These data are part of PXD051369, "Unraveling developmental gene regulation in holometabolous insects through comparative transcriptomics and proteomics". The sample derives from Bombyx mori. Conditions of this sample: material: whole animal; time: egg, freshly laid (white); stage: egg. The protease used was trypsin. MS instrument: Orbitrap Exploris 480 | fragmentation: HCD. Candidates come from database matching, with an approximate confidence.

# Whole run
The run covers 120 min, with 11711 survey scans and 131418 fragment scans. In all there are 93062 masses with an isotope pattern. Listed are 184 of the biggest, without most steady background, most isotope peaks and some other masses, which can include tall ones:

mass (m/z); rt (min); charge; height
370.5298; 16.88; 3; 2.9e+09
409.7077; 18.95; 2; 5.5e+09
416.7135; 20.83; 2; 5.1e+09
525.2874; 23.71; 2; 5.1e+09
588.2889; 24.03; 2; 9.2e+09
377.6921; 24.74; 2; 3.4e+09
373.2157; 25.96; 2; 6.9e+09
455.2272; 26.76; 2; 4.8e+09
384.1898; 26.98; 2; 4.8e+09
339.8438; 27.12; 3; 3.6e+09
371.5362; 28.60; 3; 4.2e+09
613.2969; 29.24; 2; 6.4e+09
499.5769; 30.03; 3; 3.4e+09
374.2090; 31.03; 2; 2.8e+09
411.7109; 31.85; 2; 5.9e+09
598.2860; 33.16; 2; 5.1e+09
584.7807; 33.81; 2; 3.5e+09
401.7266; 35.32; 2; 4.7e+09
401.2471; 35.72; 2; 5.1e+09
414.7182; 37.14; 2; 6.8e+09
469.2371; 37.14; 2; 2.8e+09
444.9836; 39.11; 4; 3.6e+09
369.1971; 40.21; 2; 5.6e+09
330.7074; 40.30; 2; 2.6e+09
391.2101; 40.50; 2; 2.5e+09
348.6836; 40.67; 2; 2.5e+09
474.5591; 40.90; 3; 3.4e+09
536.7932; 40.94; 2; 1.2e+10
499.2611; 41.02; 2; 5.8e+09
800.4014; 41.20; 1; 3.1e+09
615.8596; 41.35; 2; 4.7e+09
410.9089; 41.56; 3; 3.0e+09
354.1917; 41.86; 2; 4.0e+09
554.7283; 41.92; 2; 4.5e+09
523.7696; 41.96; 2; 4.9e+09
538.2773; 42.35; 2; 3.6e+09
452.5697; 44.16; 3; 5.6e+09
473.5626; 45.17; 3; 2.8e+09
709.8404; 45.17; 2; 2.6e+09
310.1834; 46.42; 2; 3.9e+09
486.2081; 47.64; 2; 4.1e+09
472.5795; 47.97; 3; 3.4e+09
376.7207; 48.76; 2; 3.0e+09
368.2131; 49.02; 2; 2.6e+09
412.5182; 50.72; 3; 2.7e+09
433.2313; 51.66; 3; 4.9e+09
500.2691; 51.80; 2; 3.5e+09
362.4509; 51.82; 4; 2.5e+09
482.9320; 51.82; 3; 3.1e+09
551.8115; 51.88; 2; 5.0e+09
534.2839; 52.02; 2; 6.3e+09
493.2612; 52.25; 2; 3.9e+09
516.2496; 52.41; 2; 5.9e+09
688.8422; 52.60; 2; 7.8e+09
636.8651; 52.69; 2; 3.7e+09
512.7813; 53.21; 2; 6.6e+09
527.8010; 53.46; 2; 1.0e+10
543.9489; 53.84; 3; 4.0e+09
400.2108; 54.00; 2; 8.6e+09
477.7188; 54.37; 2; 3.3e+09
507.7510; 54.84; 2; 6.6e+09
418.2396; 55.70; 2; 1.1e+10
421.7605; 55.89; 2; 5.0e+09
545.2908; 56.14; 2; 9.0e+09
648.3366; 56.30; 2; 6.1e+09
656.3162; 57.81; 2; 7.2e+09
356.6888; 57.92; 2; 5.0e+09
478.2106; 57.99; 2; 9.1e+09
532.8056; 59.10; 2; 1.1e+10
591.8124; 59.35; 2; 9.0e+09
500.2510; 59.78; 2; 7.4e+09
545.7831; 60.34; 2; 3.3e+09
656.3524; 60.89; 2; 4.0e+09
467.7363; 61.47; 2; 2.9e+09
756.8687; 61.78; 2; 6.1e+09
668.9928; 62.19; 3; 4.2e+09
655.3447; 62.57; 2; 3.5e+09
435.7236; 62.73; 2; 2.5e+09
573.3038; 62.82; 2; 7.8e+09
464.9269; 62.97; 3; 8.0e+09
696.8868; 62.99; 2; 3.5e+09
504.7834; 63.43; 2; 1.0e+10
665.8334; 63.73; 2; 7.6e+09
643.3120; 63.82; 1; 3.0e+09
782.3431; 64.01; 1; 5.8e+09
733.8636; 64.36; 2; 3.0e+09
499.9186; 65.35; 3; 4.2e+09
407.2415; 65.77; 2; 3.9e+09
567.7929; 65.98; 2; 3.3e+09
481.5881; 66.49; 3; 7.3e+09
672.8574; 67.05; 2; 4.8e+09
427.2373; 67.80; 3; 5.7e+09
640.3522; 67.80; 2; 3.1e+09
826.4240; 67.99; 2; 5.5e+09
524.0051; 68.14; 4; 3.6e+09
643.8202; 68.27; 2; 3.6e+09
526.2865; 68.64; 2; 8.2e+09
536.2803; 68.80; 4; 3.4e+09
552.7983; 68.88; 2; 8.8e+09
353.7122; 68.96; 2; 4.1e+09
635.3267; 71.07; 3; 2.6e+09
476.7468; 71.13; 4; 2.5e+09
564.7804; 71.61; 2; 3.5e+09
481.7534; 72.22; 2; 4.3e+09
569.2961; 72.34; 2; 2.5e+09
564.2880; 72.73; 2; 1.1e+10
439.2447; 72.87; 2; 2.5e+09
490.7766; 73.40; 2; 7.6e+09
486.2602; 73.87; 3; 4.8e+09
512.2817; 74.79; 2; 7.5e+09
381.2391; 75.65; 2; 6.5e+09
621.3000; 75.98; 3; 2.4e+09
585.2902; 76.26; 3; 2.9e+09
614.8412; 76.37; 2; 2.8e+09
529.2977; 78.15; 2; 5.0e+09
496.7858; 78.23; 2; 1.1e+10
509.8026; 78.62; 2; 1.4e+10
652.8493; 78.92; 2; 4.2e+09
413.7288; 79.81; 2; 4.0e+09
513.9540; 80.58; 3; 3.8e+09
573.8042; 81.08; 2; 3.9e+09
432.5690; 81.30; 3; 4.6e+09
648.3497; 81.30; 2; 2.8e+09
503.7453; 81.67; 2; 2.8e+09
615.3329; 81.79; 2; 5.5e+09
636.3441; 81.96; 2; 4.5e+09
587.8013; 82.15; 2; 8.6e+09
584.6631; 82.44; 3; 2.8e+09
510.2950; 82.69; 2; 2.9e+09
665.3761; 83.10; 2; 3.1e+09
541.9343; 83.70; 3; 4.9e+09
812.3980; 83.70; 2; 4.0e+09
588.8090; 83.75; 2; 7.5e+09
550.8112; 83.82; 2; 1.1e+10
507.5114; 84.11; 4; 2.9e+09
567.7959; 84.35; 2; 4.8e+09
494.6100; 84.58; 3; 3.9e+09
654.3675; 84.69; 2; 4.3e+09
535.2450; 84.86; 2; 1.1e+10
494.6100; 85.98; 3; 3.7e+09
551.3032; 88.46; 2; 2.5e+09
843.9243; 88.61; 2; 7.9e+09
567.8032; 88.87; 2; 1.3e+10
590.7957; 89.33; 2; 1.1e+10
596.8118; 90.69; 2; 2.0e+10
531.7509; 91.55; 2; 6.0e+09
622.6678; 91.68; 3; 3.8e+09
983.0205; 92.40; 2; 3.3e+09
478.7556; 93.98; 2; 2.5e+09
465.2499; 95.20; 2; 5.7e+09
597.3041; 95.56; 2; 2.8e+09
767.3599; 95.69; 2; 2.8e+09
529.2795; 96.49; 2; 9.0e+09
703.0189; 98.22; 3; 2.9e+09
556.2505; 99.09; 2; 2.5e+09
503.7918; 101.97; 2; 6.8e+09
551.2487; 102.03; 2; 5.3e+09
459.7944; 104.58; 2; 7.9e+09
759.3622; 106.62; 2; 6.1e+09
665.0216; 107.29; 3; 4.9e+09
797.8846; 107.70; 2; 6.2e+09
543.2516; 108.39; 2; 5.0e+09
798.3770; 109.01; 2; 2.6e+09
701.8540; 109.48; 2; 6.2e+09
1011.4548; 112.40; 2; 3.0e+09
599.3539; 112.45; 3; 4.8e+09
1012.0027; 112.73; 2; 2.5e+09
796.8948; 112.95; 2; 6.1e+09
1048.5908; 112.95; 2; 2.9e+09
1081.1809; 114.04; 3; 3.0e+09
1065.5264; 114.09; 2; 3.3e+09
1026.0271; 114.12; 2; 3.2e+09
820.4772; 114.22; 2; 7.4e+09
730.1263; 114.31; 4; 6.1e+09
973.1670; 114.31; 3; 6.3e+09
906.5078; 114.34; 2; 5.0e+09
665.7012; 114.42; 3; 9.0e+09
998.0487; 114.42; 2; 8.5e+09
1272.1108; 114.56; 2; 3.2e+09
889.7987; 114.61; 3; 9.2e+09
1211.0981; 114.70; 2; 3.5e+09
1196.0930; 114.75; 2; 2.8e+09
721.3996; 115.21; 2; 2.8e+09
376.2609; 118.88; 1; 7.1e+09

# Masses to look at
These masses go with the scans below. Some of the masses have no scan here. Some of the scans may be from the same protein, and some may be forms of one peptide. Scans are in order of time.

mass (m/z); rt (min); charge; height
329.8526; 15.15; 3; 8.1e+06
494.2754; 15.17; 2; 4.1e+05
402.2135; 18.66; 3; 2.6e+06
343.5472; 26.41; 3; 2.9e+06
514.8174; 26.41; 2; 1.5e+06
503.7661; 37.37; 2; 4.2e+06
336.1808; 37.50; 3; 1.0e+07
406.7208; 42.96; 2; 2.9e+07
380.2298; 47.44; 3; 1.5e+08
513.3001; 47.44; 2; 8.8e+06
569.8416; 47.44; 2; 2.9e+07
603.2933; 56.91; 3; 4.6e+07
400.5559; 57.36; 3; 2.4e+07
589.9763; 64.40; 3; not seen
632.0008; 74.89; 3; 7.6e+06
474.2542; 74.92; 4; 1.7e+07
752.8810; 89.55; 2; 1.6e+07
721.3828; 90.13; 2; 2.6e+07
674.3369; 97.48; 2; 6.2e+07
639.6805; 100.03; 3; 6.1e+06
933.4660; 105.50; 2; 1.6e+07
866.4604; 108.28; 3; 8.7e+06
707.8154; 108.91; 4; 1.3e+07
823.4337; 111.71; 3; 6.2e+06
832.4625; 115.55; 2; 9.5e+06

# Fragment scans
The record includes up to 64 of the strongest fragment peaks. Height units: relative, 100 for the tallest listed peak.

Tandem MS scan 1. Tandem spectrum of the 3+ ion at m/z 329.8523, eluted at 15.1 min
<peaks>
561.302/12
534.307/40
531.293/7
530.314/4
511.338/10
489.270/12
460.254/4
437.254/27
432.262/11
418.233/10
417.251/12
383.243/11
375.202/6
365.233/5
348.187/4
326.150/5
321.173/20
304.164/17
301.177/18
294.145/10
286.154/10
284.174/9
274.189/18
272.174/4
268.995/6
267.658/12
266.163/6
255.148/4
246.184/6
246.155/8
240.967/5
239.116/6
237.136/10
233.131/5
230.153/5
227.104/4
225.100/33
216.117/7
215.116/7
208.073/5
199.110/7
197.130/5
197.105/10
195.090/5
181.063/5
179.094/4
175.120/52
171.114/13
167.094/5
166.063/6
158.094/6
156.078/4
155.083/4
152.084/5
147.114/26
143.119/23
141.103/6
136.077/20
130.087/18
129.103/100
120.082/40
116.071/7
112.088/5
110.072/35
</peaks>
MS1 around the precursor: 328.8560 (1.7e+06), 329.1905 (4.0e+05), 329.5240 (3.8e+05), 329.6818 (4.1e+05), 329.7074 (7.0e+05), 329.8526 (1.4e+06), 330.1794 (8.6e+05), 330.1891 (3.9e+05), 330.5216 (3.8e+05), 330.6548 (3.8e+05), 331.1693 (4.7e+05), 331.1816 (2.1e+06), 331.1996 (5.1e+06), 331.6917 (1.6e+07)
Peptide matches:
#1 SHTKPYVR - 99%
From: Large ribosomal subunit protein eL18 (RpL18, Q5UAS1)
Annotated peaks:
y1	175.120
y4	534.307
imm. H	110.072
b2	225.100
y3	437.254
imm. Y	136.077
y2	274.189
y4 2+	267.658
a2	197.105
y1-NH3	158.094
imm. R-NH3	112.088
b3	326.150

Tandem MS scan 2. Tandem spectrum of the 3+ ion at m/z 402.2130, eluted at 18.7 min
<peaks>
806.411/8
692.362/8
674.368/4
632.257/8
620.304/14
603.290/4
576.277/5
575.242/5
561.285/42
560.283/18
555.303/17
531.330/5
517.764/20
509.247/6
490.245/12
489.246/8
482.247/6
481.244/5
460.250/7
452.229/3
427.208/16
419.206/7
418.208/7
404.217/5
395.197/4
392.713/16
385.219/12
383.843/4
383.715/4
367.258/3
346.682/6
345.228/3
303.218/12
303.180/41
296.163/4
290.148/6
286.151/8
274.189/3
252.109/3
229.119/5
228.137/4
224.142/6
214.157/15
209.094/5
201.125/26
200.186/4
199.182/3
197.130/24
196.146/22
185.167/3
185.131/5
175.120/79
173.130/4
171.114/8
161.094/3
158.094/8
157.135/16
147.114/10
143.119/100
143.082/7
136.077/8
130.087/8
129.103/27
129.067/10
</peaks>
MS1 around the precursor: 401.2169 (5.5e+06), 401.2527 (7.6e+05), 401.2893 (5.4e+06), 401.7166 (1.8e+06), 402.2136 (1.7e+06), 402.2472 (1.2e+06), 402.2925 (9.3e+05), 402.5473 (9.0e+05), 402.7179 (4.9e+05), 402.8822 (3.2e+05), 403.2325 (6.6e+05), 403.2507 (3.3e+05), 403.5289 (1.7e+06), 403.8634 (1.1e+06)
Peptide matches:
#1 GIDINHKHDR - 99%
From: Large ribosomal subunit protein eL18 (RpL18, Q5UAS1)
Annotated peaks:
a2	143.119
y1	175.120
y8 2+	517.764
y4	555.303
y3	427.208
y5	692.362
b2	171.114
y6	806.411
y1-NH3	158.094
y7 2+	460.250
y2	290.148
y5 2+	346.682
y8-NH3 2+	509.247
y6-NH3 2+	395.197

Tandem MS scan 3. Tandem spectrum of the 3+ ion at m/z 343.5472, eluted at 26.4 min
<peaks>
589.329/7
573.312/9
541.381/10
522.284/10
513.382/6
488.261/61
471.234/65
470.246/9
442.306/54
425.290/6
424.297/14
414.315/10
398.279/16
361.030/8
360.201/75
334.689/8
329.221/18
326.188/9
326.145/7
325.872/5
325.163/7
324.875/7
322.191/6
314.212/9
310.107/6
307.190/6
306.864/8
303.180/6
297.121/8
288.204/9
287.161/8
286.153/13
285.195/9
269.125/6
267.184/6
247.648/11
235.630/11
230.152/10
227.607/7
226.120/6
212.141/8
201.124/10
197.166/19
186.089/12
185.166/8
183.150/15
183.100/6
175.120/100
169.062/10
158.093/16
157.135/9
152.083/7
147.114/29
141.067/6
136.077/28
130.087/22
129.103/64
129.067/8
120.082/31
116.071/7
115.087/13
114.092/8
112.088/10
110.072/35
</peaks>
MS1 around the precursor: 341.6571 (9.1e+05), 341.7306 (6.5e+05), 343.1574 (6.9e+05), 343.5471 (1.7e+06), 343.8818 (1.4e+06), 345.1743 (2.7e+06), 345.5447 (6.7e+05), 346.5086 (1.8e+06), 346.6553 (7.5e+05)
Peptide matches:
#1 KTVLVQGQR - 99%
From: Large ribosomal subunit protein eL18 (RpL18, Q5UAS1)
Annotated peaks:
y1	175.120
y3	360.201
y4-NH3	471.234
y4	488.261
b4	442.306
b3	329.221
y1-NH3	158.093
b4-H2O	424.297
y2-NH3	286.153
internal-QG	186.089
internal-TV	201.124
imm. R-NH3	112.088
b2	230.152
internal-TVL	314.212
b2-H2O	212.141
y2	303.180

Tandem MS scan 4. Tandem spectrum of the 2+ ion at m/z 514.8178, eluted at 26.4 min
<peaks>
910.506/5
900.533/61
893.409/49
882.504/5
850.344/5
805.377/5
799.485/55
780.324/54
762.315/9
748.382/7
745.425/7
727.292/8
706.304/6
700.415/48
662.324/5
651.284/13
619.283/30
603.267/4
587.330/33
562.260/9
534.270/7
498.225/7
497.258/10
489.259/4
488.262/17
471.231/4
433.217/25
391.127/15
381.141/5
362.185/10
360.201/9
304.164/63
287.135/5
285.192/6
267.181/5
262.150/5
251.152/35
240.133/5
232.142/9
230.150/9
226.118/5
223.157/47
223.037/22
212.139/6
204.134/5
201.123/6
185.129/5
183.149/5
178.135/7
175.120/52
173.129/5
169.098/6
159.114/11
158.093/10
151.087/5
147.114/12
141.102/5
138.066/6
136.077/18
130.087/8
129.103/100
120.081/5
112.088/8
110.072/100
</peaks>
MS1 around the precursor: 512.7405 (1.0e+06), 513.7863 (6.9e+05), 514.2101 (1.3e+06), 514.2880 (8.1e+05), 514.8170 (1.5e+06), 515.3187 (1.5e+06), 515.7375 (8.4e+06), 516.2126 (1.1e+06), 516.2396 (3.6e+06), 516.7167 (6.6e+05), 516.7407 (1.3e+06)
The same neutral mass as scan 3, in a different charge state and at about the same time. Recurring here: that scan's b2, y1, y3 and y4.
Peptide matches:
#1 KTVLVQGQR - 99%
From: Large ribosomal subunit protein eL18 (RpL18, Q5UAS1)
Annotated peaks:
y8	900.533
y7	799.485
y1	175.120
y6	700.415
y5	587.330
y4	488.262
y1-NH3	158.093
y3	360.201
b2	230.150
imm. R-NH3	112.088
b2-H2O	212.139
y4-NH3	471.231

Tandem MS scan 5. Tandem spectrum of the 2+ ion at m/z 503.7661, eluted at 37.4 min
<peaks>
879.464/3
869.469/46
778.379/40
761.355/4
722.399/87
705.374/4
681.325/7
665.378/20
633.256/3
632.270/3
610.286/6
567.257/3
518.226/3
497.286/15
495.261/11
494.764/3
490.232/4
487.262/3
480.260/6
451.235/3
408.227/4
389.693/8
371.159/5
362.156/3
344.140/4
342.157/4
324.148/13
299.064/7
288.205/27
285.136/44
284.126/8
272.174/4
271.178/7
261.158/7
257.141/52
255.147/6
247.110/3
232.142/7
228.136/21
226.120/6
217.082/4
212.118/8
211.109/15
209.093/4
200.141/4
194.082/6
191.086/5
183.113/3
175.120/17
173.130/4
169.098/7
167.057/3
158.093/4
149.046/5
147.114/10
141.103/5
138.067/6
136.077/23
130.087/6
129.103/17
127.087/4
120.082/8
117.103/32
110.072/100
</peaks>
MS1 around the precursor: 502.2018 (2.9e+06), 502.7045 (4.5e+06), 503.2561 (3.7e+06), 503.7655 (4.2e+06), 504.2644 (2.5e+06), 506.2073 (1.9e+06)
Peptide matches:
#1 HFGPAPGAPR - 99%
From: Large ribosomal subunit protein eL18 (RpL18, Q5UAS1)
Annotated peaks:
imm. H	110.072
y8	722.399
a2	257.141
y9	869.469
b2	285.136
y7	665.378
y1	175.120
y5	497.286
b3-H2O	324.148
imm. F	120.082
internal-PA	169.098
y2-NH3	255.147
internal-GPA	226.120
y5-NH3	480.260
internal-PA-CO	141.103
y8-NH3	705.374
b3	342.157
y2	272.174
y1-NH3	158.093
parent-H2O 2+	494.764
Likely also present: VQPADSFNK/2 at m/z 503.26, with y1 147.114, b2 228.136, y2 261.158, y3 408.227, y4 495.261, y5 610.286, y6 681.325, y7 778.379

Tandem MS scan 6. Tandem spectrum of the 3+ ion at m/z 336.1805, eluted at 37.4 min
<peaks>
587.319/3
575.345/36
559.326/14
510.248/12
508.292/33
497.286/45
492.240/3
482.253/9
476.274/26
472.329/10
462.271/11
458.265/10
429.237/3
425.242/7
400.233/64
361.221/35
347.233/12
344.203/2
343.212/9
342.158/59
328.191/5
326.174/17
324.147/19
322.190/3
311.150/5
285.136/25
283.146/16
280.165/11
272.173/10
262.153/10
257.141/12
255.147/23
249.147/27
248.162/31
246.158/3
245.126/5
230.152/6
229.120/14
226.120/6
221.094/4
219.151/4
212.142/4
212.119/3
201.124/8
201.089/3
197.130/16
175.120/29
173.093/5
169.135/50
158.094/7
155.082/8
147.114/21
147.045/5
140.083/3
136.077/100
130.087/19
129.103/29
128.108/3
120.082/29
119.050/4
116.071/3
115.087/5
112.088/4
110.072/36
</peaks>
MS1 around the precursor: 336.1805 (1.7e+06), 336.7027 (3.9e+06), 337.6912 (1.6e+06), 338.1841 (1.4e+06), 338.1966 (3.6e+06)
Same neutral mass as scan 5, at another charge and at about the same time. Shared peaks include scan 5's b2, b3, y1, y2 and y5.
Peptide matches:
#1 HFGPAPGAPR - 99%
From: Large ribosomal subunit protein eL18 (RpL18, Q5UAS1)
Annotated peaks:
y4	400.233
b3	342.158
y5	497.286
imm. H	110.072
y1	175.120
imm. F	120.082
y5 2+	249.147
b2	285.136
y2-NH3	255.147
b3-H2O	324.147
b5	510.248
a2	257.141
y2	272.173
a5	482.253
y3	343.212
y1-NH3	158.094
internal-GPA	226.120
imm. R-NH3	112.088
b5-H2O	492.240

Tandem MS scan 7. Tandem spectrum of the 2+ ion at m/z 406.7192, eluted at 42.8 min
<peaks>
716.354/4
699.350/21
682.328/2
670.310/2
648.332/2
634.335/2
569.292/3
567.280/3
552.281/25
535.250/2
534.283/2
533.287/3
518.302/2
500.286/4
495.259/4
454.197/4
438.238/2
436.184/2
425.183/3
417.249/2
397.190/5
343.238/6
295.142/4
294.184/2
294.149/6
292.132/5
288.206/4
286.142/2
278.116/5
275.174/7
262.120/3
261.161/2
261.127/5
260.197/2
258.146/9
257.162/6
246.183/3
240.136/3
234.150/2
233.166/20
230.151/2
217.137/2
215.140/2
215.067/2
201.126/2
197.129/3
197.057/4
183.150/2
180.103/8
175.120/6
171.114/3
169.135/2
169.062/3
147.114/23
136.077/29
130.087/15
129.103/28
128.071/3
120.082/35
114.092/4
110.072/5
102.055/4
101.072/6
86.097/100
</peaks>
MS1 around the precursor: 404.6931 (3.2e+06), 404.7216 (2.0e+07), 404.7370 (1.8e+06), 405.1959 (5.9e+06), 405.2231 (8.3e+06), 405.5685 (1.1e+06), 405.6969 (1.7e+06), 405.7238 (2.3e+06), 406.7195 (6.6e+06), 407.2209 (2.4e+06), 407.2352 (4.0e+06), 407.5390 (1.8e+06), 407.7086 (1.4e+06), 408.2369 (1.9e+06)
Peptide matches:
#1 IFGGYQK - 99%
From: S-formylglutathione hydrolase (A0A8R2AJN6)
Annotated peaks:
imm. L/I	86.097
imm. F	120.082
imm. Y	136.077
y1-H2O	129.103
y5	552.281
y1	147.114
y6	699.350
a2	233.166
y1-NH3	130.087
y2-NH3	258.146
y2	275.174
y2-H2O	257.162
imm. Q	101.072
internal-GGY	278.116
internal-YQ	292.132
y4	495.259
internal-FGG	262.120
internal-FGGY	425.183
y3	438.238
y6-NH3	682.328
b2	261.161
y5-NH3	535.250

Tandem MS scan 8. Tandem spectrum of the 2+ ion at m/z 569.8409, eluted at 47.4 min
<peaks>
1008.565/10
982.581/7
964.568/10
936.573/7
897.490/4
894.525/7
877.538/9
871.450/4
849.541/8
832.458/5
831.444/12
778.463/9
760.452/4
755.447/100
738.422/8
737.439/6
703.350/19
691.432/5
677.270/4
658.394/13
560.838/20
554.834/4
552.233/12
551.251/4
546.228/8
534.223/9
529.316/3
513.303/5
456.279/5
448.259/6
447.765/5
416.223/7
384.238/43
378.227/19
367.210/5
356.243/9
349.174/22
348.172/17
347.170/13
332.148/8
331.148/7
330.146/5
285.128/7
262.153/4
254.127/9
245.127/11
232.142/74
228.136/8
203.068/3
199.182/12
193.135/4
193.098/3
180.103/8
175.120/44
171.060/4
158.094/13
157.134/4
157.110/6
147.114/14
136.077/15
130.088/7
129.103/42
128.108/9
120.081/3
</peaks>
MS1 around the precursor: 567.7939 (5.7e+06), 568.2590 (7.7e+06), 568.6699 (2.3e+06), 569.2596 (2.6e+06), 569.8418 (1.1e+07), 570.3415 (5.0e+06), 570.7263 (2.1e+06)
Peptide matches:
#1 INRPPISVSR - 99%
From: Large ribosomal subunit protein eL18 (RpL18, Q5UAS1)
Annotated peaks:
y7	755.447
y1	175.120
b3	384.238
parent-H2O 2+	560.838
y7 2+	378.227
y6	658.394
y1-NH3	158.094
y2-NH3	245.127
y9-NH3	1008.565
b9	964.568
b7	778.463
a3	356.243
b8	877.538
b2	228.136
y7-NH3	738.422
a8	849.541
y8-NH3	894.525
a9	936.573
y1-H2O	157.110
y7-H2O	737.439
y4	448.259
b6	691.432
y8-NH3 2+	447.765
y9 2+	513.303
b3-NH3	367.210
y8 2+	456.279
b7-H2O	760.452
y2	262.153

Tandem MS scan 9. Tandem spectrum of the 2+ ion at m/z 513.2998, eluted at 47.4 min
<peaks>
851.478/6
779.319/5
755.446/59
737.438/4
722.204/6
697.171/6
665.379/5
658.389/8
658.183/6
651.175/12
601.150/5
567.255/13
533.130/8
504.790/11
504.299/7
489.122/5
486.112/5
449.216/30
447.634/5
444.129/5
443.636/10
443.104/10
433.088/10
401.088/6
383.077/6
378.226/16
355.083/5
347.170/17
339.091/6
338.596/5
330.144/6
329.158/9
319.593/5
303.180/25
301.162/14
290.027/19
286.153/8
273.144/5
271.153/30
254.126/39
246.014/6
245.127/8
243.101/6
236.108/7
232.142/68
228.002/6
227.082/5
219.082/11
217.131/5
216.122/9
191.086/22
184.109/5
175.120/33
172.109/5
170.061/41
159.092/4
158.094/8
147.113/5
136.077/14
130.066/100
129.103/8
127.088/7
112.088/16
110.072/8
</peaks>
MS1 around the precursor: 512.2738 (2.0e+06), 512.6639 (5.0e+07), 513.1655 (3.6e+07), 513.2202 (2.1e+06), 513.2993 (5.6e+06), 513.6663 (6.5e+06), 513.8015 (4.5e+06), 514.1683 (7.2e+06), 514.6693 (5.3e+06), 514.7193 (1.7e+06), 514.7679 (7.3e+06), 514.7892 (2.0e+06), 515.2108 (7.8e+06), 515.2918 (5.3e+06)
Relative to scan 8, the neutral mass is about 113.08 Da lighter. The two peak together, so the shorter may have broken off the longer in the ion source. Recurring here: that scan's y1, y6, y7 and y7 2+. Shifted by that mass: that scan's b3 to 271.153 (b2 here), b7 to 665.379 (b6 here), b9 to 851.478 (b8 here).
Peptide matches:
#1 NRPPISVSR - 98%
From: Large ribosomal subunit protein eL18 (RpL18, Q5UAS1)
Annotated peaks:
y7	755.446
b2-NH3	254.126
y1	175.120
b2	271.153
y7 2+	378.226
imm. R-NH3	112.088
parent-NH3 2+	504.790
y6	658.389
y2-NH3	245.127
y1-NH3	158.094
parent-H2O 2+	504.299
b8	851.478
b6	665.379
y7-H2O	737.438

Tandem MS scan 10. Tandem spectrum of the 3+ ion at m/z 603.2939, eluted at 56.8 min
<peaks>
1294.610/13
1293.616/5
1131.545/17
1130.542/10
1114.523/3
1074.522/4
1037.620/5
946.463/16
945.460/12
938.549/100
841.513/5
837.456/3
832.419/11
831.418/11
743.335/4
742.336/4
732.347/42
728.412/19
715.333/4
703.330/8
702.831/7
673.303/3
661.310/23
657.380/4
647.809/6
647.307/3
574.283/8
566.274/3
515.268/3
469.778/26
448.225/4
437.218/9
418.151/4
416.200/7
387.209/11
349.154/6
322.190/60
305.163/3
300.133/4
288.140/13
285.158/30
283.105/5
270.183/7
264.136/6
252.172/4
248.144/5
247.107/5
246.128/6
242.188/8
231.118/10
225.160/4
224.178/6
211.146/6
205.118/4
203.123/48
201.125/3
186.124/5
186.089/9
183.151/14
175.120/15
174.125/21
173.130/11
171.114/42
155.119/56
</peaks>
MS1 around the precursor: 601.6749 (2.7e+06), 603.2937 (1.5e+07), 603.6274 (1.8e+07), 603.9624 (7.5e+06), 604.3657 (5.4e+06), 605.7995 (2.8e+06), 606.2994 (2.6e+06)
Peptide matches: unassigned

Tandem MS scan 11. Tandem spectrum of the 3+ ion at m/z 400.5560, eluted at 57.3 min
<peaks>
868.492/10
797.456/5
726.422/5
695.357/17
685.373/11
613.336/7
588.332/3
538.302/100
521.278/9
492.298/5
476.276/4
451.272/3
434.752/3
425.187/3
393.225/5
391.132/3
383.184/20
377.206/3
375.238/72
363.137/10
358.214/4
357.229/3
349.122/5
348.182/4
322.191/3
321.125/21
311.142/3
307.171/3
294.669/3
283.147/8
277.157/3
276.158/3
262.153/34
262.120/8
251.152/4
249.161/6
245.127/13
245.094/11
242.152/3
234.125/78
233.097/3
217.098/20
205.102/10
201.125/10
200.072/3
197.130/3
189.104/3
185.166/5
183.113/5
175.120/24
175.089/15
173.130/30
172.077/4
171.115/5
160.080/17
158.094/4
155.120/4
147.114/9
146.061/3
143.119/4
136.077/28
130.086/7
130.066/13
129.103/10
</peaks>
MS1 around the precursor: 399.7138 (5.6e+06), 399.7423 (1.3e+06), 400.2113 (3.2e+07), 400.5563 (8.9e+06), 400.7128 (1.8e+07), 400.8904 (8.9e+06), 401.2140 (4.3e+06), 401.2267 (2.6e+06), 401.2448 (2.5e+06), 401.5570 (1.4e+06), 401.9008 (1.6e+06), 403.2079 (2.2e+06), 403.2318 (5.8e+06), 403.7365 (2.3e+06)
Peptide matches:
#1 MTVAALHVTEK - 90%
From: Large ribosomal subunit protein eL18 (RpL18, Q5UAS1)
Annotated peaks:
y8	868.492
y1-H2O	129.103
a2	205.102
y1	147.114
y5	613.336
y1-NH3	130.086
y7	797.456
y6	726.422
y4	476.276
y5 2+	307.171
b2	233.097
y3	377.206
y8 2+	434.752
y3 2+	189.104
y2	276.158

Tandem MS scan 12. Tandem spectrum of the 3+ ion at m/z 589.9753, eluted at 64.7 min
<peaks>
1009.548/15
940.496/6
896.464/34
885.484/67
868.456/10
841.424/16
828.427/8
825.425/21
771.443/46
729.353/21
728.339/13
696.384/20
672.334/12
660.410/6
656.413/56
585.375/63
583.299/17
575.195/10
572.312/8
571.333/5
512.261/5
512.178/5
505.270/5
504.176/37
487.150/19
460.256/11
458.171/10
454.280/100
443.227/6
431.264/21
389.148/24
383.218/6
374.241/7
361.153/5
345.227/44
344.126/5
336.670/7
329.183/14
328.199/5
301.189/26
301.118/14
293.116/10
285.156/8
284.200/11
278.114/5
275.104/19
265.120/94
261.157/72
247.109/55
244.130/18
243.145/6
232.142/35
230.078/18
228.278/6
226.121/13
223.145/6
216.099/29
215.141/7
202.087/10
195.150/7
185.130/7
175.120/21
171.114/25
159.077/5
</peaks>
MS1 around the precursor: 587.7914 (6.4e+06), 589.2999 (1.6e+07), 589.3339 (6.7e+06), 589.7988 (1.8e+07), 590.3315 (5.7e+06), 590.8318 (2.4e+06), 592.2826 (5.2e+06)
Peptide matches:
#1 YAAEHGVIVVGPDTSPR - 90%
From: S-formylglutathione hydrolase (A0A8R2AJN6)
Annotated peaks:
y7	729.353
y1	175.120
b8	841.424
b7	728.339
y6	672.334
y4	460.256
y8	828.427
y6 2+	336.670
y4-NH3	443.227
b9	940.496
Likely also present: AVLAELAEHAR/2 at m/z 590.33, with b2 171.114, b3 284.200, y3 383.218, y4 512.261, y5 583.299, y6 696.384, y7 825.425, y8 896.464, y9 1009.548

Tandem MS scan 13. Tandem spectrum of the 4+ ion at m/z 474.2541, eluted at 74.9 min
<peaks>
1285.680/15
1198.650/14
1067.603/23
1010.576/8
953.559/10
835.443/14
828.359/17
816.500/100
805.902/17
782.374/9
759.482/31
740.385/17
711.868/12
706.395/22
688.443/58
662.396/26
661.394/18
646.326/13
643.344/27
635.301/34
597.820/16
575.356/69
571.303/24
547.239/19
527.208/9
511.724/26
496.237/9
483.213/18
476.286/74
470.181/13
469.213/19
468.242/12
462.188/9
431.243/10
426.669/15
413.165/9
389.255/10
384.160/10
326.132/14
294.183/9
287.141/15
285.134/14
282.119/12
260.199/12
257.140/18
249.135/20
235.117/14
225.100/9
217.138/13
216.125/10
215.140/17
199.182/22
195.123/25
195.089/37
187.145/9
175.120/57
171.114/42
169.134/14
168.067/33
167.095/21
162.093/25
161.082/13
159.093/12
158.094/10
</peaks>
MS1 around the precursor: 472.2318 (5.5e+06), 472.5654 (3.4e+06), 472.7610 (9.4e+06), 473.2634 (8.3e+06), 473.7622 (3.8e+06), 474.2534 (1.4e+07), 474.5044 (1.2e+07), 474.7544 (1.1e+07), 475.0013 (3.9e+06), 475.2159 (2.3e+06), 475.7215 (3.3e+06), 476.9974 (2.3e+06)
Peptide matches:
#1 IGIMGHSMGGHGALVSTLR - 99%
From: S-formylglutathione hydrolase (A0A8R2AJN6)
Annotated peaks:
y8	816.500
y4	476.286
y5	575.356
y6	688.443
y1	175.120
b2	171.114
internal-GH	195.089
y7	759.482
y13 2+	643.344
y11	1067.603
internal-GH-CO	167.095
y16 2+	805.902
y15 2+	740.385
internal-TL	215.140
y13	1285.680
y12	1198.650
internal-MGH	326.132
y14 2+	711.868
y1-NH3	158.094
y3	389.255
y9	953.559
internal-TL-CO	187.145
internal-MGHS	413.165
internal-HS	225.100
y10	1010.576

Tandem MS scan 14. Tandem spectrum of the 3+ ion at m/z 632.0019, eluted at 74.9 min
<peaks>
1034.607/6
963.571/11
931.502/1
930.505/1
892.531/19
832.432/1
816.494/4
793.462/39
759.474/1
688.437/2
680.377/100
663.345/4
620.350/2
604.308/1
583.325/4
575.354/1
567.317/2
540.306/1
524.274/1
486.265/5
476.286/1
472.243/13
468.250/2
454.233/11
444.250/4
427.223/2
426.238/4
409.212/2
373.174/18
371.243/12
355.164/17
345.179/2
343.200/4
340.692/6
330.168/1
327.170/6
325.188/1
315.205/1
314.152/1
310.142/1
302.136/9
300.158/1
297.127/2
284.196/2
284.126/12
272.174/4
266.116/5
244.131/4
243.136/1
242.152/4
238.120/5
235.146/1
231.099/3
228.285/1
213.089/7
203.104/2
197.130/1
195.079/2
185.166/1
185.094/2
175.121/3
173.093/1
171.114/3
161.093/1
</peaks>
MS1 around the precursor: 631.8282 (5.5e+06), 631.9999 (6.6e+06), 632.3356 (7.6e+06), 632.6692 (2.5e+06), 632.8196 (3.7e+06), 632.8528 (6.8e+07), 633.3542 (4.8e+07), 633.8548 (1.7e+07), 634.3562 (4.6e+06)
Same neutral mass as scan 13, in a different charge state and at about the same time. The peaks in common include that scan's b2, y1, y4, y5, y6, y7 and y8.
Peptide matches:
#1 IGIMGHSMGGHGALVSTLR - 90%
From: S-formylglutathione hydrolase (A0A8R2AJN6)
Annotated peaks:
y3-H2O	371.243
y8	816.494
y1	175.121
b2	171.114
y6	688.437
b3	284.196
y5	575.354
y7	759.474
y4	476.286
Likely also present: ETAAVIPPDVPR/2 at m/z 632.85, with b2 231.099, y2 272.174, b3 302.136, b4 373.174, b5 472.243, y5 583.325, y6 680.377, y7 793.462, y8 892.531, y9 963.571, y10 1034.607

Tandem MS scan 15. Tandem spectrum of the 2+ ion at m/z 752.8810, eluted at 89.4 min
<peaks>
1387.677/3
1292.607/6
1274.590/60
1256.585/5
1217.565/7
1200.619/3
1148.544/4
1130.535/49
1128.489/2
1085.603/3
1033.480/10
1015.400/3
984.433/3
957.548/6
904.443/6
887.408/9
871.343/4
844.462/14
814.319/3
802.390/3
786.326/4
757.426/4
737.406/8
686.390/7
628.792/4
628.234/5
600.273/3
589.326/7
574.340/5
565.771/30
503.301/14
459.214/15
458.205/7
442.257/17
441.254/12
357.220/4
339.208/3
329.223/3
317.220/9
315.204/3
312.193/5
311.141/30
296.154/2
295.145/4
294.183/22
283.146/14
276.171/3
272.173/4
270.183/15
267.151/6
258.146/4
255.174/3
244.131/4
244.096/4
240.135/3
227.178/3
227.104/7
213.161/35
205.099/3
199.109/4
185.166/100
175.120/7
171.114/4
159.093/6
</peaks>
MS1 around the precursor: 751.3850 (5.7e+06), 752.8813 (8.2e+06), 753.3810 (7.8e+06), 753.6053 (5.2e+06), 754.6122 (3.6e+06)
Peptide matches: none found

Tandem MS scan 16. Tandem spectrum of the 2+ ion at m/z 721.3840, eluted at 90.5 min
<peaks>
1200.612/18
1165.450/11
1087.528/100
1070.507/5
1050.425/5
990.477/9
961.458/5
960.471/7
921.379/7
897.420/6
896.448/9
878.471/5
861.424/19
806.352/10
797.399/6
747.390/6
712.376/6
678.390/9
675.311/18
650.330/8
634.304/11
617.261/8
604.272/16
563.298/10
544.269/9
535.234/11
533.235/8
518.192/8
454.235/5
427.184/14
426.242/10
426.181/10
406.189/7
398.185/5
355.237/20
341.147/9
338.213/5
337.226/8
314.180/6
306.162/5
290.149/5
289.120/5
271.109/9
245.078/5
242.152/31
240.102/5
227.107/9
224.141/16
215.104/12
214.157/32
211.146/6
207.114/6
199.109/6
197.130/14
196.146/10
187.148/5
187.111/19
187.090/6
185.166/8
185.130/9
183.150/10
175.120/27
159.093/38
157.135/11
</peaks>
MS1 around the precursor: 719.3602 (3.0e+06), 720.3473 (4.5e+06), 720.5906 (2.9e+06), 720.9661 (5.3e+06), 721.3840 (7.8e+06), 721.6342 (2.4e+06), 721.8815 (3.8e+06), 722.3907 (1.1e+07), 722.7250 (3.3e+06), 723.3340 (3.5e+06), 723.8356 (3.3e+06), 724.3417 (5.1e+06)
Peptide matches:
#1 QLLPENLVEAC(+57.02)R - 99%
From: S-formylglutathione hydrolase (A0A8R2AJN6)
Annotated peaks:
y9	1087.528
a2	214.157
b2	242.152
y1	175.120
b3	355.237
y7	861.424
y10	1200.612
b2-H2O	224.141
y5	634.304
y4	535.234
internal-LP-CO	183.150
y9 2+	544.269
internal-PEN	341.147
y8	990.477
internal-PE	227.107
b3-H2O	337.226
y3	406.189
internal-LP	211.146
y6	747.390
internal-PE-CO	199.109
parent-H2O 2+	712.376
y9-NH3	1070.507
b3-NH3	338.213
internal-LPEN	454.235

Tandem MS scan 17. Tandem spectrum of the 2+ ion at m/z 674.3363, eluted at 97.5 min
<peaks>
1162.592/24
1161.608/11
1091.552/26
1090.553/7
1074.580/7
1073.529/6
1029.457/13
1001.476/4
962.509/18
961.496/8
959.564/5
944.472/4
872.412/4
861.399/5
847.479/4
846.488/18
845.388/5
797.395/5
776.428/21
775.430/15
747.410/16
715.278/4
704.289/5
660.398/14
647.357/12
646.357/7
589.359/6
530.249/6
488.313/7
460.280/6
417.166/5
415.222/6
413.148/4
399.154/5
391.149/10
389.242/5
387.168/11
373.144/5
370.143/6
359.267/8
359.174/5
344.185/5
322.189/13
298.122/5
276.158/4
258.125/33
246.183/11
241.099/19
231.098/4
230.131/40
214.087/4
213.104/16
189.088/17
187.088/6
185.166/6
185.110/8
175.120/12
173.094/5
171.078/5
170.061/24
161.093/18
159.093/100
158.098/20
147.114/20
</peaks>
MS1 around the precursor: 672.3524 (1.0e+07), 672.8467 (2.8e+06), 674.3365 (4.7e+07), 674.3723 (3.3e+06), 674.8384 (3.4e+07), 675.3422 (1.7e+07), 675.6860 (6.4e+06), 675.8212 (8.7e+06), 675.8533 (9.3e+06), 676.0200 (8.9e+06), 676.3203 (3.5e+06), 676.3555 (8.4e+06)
Peptide matches:
#1 WAEWDATELVK - 99%
From: S-formylglutathione hydrolase (A0A8R2AJN6)
Annotated peaks:
imm. W	159.093
a2	230.131
b2	258.125
y1	147.114
y7	775.430
y6	660.398
y6-NH3 2+	322.189
y2	246.183
b3	387.168
y3	359.267
y8	961.496
y9	1090.553
y4	488.313
y5	589.359
internal-ATEL	415.222
y9-NH3	1073.529
a3	359.174
internal-DATE	417.166
internal-AT	173.094
internal-TEL	344.185
internal-TE	231.098
y8-NH3	944.472

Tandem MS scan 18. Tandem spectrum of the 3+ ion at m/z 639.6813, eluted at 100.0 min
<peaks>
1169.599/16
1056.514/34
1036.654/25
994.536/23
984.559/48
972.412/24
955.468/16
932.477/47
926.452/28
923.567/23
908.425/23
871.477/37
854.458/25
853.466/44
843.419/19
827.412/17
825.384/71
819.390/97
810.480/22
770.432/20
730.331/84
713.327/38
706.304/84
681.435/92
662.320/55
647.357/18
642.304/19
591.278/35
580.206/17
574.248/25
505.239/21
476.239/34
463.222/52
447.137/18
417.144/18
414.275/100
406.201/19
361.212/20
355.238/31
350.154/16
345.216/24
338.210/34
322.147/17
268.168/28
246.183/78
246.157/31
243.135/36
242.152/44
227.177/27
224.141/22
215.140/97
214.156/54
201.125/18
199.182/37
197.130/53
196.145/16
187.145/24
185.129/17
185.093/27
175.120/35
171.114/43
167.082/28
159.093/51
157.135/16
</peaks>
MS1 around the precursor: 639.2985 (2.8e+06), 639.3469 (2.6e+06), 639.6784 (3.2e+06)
Peptide matches:
#1 KYNGPPLTLLLDQGSGDK as its M+1 isotope - 90%
From: S-formylglutathione hydrolase (A0A8R2AJN6)
Annotated peaks:
y8	819.390
y7	706.304
y5	463.222
b9	984.559
y9	932.477
b8-H2O	853.466
b8	871.477
y6	591.278
y6-NH3	574.248
b8-NH3	854.458
b7	770.432
y4	406.201

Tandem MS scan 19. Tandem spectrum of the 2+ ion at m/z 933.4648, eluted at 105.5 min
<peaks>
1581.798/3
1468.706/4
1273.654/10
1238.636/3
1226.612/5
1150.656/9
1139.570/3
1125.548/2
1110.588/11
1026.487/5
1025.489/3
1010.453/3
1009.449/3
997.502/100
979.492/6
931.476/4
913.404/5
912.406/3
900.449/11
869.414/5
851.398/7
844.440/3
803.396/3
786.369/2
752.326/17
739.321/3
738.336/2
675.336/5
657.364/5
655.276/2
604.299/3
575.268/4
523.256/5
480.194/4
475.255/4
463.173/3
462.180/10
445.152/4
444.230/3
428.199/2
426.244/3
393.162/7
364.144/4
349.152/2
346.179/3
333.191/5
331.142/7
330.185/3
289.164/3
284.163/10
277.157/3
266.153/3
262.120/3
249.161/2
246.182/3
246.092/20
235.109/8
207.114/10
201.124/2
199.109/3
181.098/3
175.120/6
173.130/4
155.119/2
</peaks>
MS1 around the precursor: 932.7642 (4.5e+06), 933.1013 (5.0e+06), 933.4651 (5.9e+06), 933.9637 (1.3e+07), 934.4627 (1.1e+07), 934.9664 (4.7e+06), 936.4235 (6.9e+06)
Peptide matches:
#1 MNFSIYLPPQAEGGDVK - 99%
From: S-formylglutathione hydrolase (A0A8R2AJN6)
Annotated peaks:
y10	997.502
b2	246.092
y9	900.449
y11	1110.588
internal-FS-CO	207.114
y12	1273.654
b4-H2O	462.180
internal-FS	235.109
b3	393.162
internal-NFS-H2O	331.142
y10-H2O	979.492
internal-PPQAE	523.256
y7	675.336
b5-H2O	575.268
y5	475.255
b4	480.194
internal-SI-CO	173.130
internal-IY	277.157
y6	604.299
internal-NF	262.120
y8	803.396
b6-NH3	739.321
b4-NH3	463.173
y2	246.182
y8-NH3	786.369
internal-IY-CO	249.161
b6-H2O	738.336
internal-NFS	349.152
internal-SI	201.124

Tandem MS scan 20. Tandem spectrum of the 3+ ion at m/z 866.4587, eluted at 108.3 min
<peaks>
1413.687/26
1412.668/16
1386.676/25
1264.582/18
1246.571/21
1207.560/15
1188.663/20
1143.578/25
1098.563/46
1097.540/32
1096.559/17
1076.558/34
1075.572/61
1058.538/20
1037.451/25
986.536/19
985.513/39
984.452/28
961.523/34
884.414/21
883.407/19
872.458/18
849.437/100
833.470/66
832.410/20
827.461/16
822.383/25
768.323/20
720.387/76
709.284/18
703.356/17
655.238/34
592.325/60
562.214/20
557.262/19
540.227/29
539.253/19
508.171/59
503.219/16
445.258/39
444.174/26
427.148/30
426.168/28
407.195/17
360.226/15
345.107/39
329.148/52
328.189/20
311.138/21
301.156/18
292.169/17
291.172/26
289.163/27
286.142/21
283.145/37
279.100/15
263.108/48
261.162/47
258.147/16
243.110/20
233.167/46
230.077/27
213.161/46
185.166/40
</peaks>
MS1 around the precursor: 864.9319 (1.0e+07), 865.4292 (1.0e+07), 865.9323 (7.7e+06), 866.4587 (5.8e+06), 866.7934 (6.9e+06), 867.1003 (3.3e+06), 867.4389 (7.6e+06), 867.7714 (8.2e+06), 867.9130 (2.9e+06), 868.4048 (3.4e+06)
Peptide matches:
#1 KYN(+0.98)GPPLTLLLDQGSGDKFYLEK - 45%
From: S-formylglutathione hydrolase (A0A8R2AJN6), if the peptide is right
Annotated peaks:
y17-H2O 2+	961.523
y10	1143.578
y12	1386.676
b8	872.458
b20-NH3 2+	1096.559
b2	292.169
b3	407.195
y2-H2O	258.147
y6	827.461

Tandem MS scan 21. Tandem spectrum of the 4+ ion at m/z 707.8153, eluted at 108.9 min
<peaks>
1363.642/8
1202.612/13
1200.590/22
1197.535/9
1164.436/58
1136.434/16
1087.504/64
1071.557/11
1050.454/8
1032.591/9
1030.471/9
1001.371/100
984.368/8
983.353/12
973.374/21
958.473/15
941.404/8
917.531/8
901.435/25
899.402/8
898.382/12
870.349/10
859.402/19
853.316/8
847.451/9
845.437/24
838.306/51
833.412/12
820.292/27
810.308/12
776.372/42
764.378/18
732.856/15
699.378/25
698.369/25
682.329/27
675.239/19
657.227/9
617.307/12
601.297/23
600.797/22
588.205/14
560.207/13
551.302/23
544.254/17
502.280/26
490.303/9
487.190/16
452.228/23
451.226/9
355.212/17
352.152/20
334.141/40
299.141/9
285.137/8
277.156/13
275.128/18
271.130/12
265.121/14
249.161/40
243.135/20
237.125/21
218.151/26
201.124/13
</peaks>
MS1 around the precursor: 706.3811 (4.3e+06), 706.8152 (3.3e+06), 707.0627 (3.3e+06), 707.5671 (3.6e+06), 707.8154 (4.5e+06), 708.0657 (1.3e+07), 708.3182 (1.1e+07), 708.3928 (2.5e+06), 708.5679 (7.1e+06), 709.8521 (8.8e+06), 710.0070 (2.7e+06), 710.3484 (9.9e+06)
Peptide matches:
#1 DGYDHSYYYISTYIGEHFDFHAK - 99%
From: S-formylglutathione hydrolase (A0A8R2AJN6)
Annotated peaks:
b8	1001.371
y9	1087.504
b9	1164.436
b7	838.306
y13 2+	776.372
internal-STY-H2O	334.141
internal-YI-CO	249.161
y11 2+	682.329
b7-H2O	820.292
y2	218.151
y4	502.280
y7	901.435
y10 2+ iso1	601.297
y10	1200.590
y10 2+	600.797
a8	973.374
internal-TY-CO	237.125
internal-STY	352.152
b6	675.239
y6	764.378
y9 2+	544.254
y3	355.212
a9	1136.434
y12 2+	732.856
b5	588.205
internal-TY	265.121
y2-NH3	201.124
internal-YI	277.156
a7	810.308
y5	617.307
b8-H2O	983.353
y7 2+	451.226
y8	1030.471
b6-H2O	657.227
internal-HF	285.137
y11	1363.642

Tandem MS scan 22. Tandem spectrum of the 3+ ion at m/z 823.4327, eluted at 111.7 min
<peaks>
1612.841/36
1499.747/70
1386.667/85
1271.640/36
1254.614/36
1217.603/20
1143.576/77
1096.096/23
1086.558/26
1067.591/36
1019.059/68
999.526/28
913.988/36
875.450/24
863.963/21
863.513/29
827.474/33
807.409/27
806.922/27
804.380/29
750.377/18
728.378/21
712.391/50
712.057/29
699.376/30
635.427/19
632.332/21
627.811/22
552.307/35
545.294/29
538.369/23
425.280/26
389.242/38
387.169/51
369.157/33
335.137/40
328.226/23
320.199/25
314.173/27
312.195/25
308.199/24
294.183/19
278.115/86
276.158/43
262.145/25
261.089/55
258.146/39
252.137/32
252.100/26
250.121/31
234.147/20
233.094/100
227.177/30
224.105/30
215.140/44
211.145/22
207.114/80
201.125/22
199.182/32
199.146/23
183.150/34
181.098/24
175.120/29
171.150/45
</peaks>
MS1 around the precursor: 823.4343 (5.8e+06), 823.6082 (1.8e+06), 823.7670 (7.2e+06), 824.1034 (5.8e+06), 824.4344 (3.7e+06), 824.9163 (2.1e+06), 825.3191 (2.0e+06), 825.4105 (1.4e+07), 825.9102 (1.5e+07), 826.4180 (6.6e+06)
Peptide matches:
#1 YNGPPLTLLLDQGSGDKFYLEK - 99%
From: S-formylglutathione hydrolase (A0A8R2AJN6)
Annotated peaks:
b2	278.115
y12	1386.667
y10	1143.576
y13	1499.747
y18 2+	1019.059
b2-NH3	261.089
y19 3+ iso1	712.391
internal-LT	215.140
y2	276.158
b3	335.137
y2-H2O	258.146
y3	389.242
y16 2+	913.988
y14	1612.841
y11	1271.640
y19 2+	1067.591
y11-NH3	1254.614
y4	552.307
internal-PL-CO	183.150
y6	827.474
internal-LL-CO	199.182
internal-GPP	252.137
a2	250.121
y5	699.376
internal-LL	227.177
y19 3+	712.057
y8	999.526
y14 2+	806.922
internal-PLTL	425.280
y9	1086.558
internal-PLT	312.195
internal-PPL	308.199
internal-PLTLL	538.369
internal-LTL	328.226
y20 2+	1096.096
internal-PL	211.145
y11-NH3 2+	627.811
internal-PLT-H2O	294.183
y13 2+	750.377

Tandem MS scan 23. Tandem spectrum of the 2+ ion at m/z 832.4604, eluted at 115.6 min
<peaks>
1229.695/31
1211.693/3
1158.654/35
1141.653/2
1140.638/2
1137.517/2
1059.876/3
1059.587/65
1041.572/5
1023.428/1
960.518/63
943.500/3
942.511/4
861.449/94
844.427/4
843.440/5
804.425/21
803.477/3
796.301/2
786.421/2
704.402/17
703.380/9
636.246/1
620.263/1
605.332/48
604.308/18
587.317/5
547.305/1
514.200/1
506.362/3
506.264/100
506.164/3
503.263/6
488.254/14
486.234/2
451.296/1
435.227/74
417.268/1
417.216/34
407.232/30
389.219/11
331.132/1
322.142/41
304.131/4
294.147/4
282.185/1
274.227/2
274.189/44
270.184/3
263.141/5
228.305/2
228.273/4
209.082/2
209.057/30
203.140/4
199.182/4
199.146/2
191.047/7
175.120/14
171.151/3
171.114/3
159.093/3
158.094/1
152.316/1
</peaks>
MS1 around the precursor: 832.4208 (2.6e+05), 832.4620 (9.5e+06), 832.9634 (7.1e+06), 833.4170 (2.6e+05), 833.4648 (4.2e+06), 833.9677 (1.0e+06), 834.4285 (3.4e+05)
Peptide matches:
#1 EGLIAVVVGTVTNDVR and a sodium ion in place of a proton (+21.982 Da), position not fixed by the fragments - 90%
From: Large ribosomal subunit protein eL18 (RpL18, Q5UAS1)
Annotated peaks:
b5	506.264
y8	861.449
b4	435.227
y10	1059.587
y9	960.518
b6	605.332
y2	274.189
b3	322.142
y11	1158.654
b4-H2O	417.216
y12	1229.695
b2	209.057
a4	407.232
y7	804.425
y5	604.308
b7	704.402
y1	175.120
b5-H2O	488.254
y3	389.219
y6	703.380
b2-H2O	191.047
y4	503.263
y8-H2O	843.440
y10-H2O	1041.572
b6-H2O	587.317
a3	294.147
y9-H2O	942.511
b3-H2O	304.131
y8-NH3	844.427
y9-NH3	943.500
y12-H2O	1211.693
b8	803.477
internal-VV-CO	171.151
internal-GL	171.114
internal-AVV	270.184
y7-H2O	786.421
internal-VV	199.146
y11-H2O	1140.638
y4-NH3	486.234
y1-NH3	158.094

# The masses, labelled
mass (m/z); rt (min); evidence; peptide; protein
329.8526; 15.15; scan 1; SHTKPYVR; RpL18
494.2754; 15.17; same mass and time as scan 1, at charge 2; SHTKPYVR; RpL18
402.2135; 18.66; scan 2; GIDINHKHDR; RpL18
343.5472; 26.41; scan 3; KTVLVQGQR; RpL18
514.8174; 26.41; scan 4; KTVLVQGQR; RpL18
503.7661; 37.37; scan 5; HFGPAPGAPR; RpL18
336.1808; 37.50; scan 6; HFGPAPGAPR; RpL18
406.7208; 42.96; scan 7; IFGGYQK; S-formylglutathione hydrolase (A0A8R2AJN6)
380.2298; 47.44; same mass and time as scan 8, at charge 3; INRPPISVSR; RpL18
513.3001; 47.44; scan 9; NRPPISVSR; RpL18
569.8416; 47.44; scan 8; INRPPISVSR; RpL18
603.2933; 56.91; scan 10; unknown; -
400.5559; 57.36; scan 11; MTVAALHVTEK; RpL18
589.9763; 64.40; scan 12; YAAEHGVIVVGPDTSPR; S-formylglutathione hydrolase (A0A8R2AJN6)
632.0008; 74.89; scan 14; IGIMGHSMGGHGALVSTLR; S-formylglutathione hydrolase (A0A8R2AJN6)
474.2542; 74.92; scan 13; IGIMGHSMGGHGALVSTLR; S-formylglutathione hydrolase (A0A8R2AJN6)
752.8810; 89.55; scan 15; unknown; -
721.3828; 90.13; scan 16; QLLPENLVEAC(+57.02)R; S-formylglutathione hydrolase (A0A8R2AJN6)
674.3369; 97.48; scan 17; WAEWDATELVK; S-formylglutathione hydrolase (A0A8R2AJN6)
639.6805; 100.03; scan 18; KYNGPPLTLLLDQGSGDK as its M+1 isotope; S-formylglutathione hydrolase (A0A8R2AJN6)
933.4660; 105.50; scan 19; MNFSIYLPPQAEGGDVK; S-formylglutathione hydrolase (A0A8R2AJN6)
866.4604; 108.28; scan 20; KYN(+0.98)GPPLTLLLDQGSGDKFYLEK (only a guess); S-formylglutathione hydrolase (A0A8R2AJN6), if the peptide is right
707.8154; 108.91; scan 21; DGYDHSYYYISTYIGEHFDFHAK; S-formylglutathione hydrolase (A0A8R2AJN6)
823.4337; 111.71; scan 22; YNGPPLTLLLDQGSGDKFYLEK; S-formylglutathione hydrolase (A0A8R2AJN6)
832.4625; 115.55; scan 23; EGLIAVVVGTVTNDVR, carrying a sodium ion in place of a proton (+21.982 Da) at an undetermined site; RpL18

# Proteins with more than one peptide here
- Scans 1, 2, 3, 4, 5, 6, 8, 9, 11 and 23: 8 peptides of Large ribosomal subunit protein eL18 (RpL18, Q5UAS1). These scans cover residues 2-11, 56-65, 76-91, 98-108, 135-143 and 151-168 of its 183 residues.
- Scans 7, 12, 13, 14, 16, 17, 18, 19, 21 and 22: 9 peptides of S-formylglutathione hydrolase (A0A8R2AJN6). These scans cover residues 12-18, 31-47, 73-89, 148-166, 204-249 and 261-283 of its 287 residues. Scan 20 may belong here too.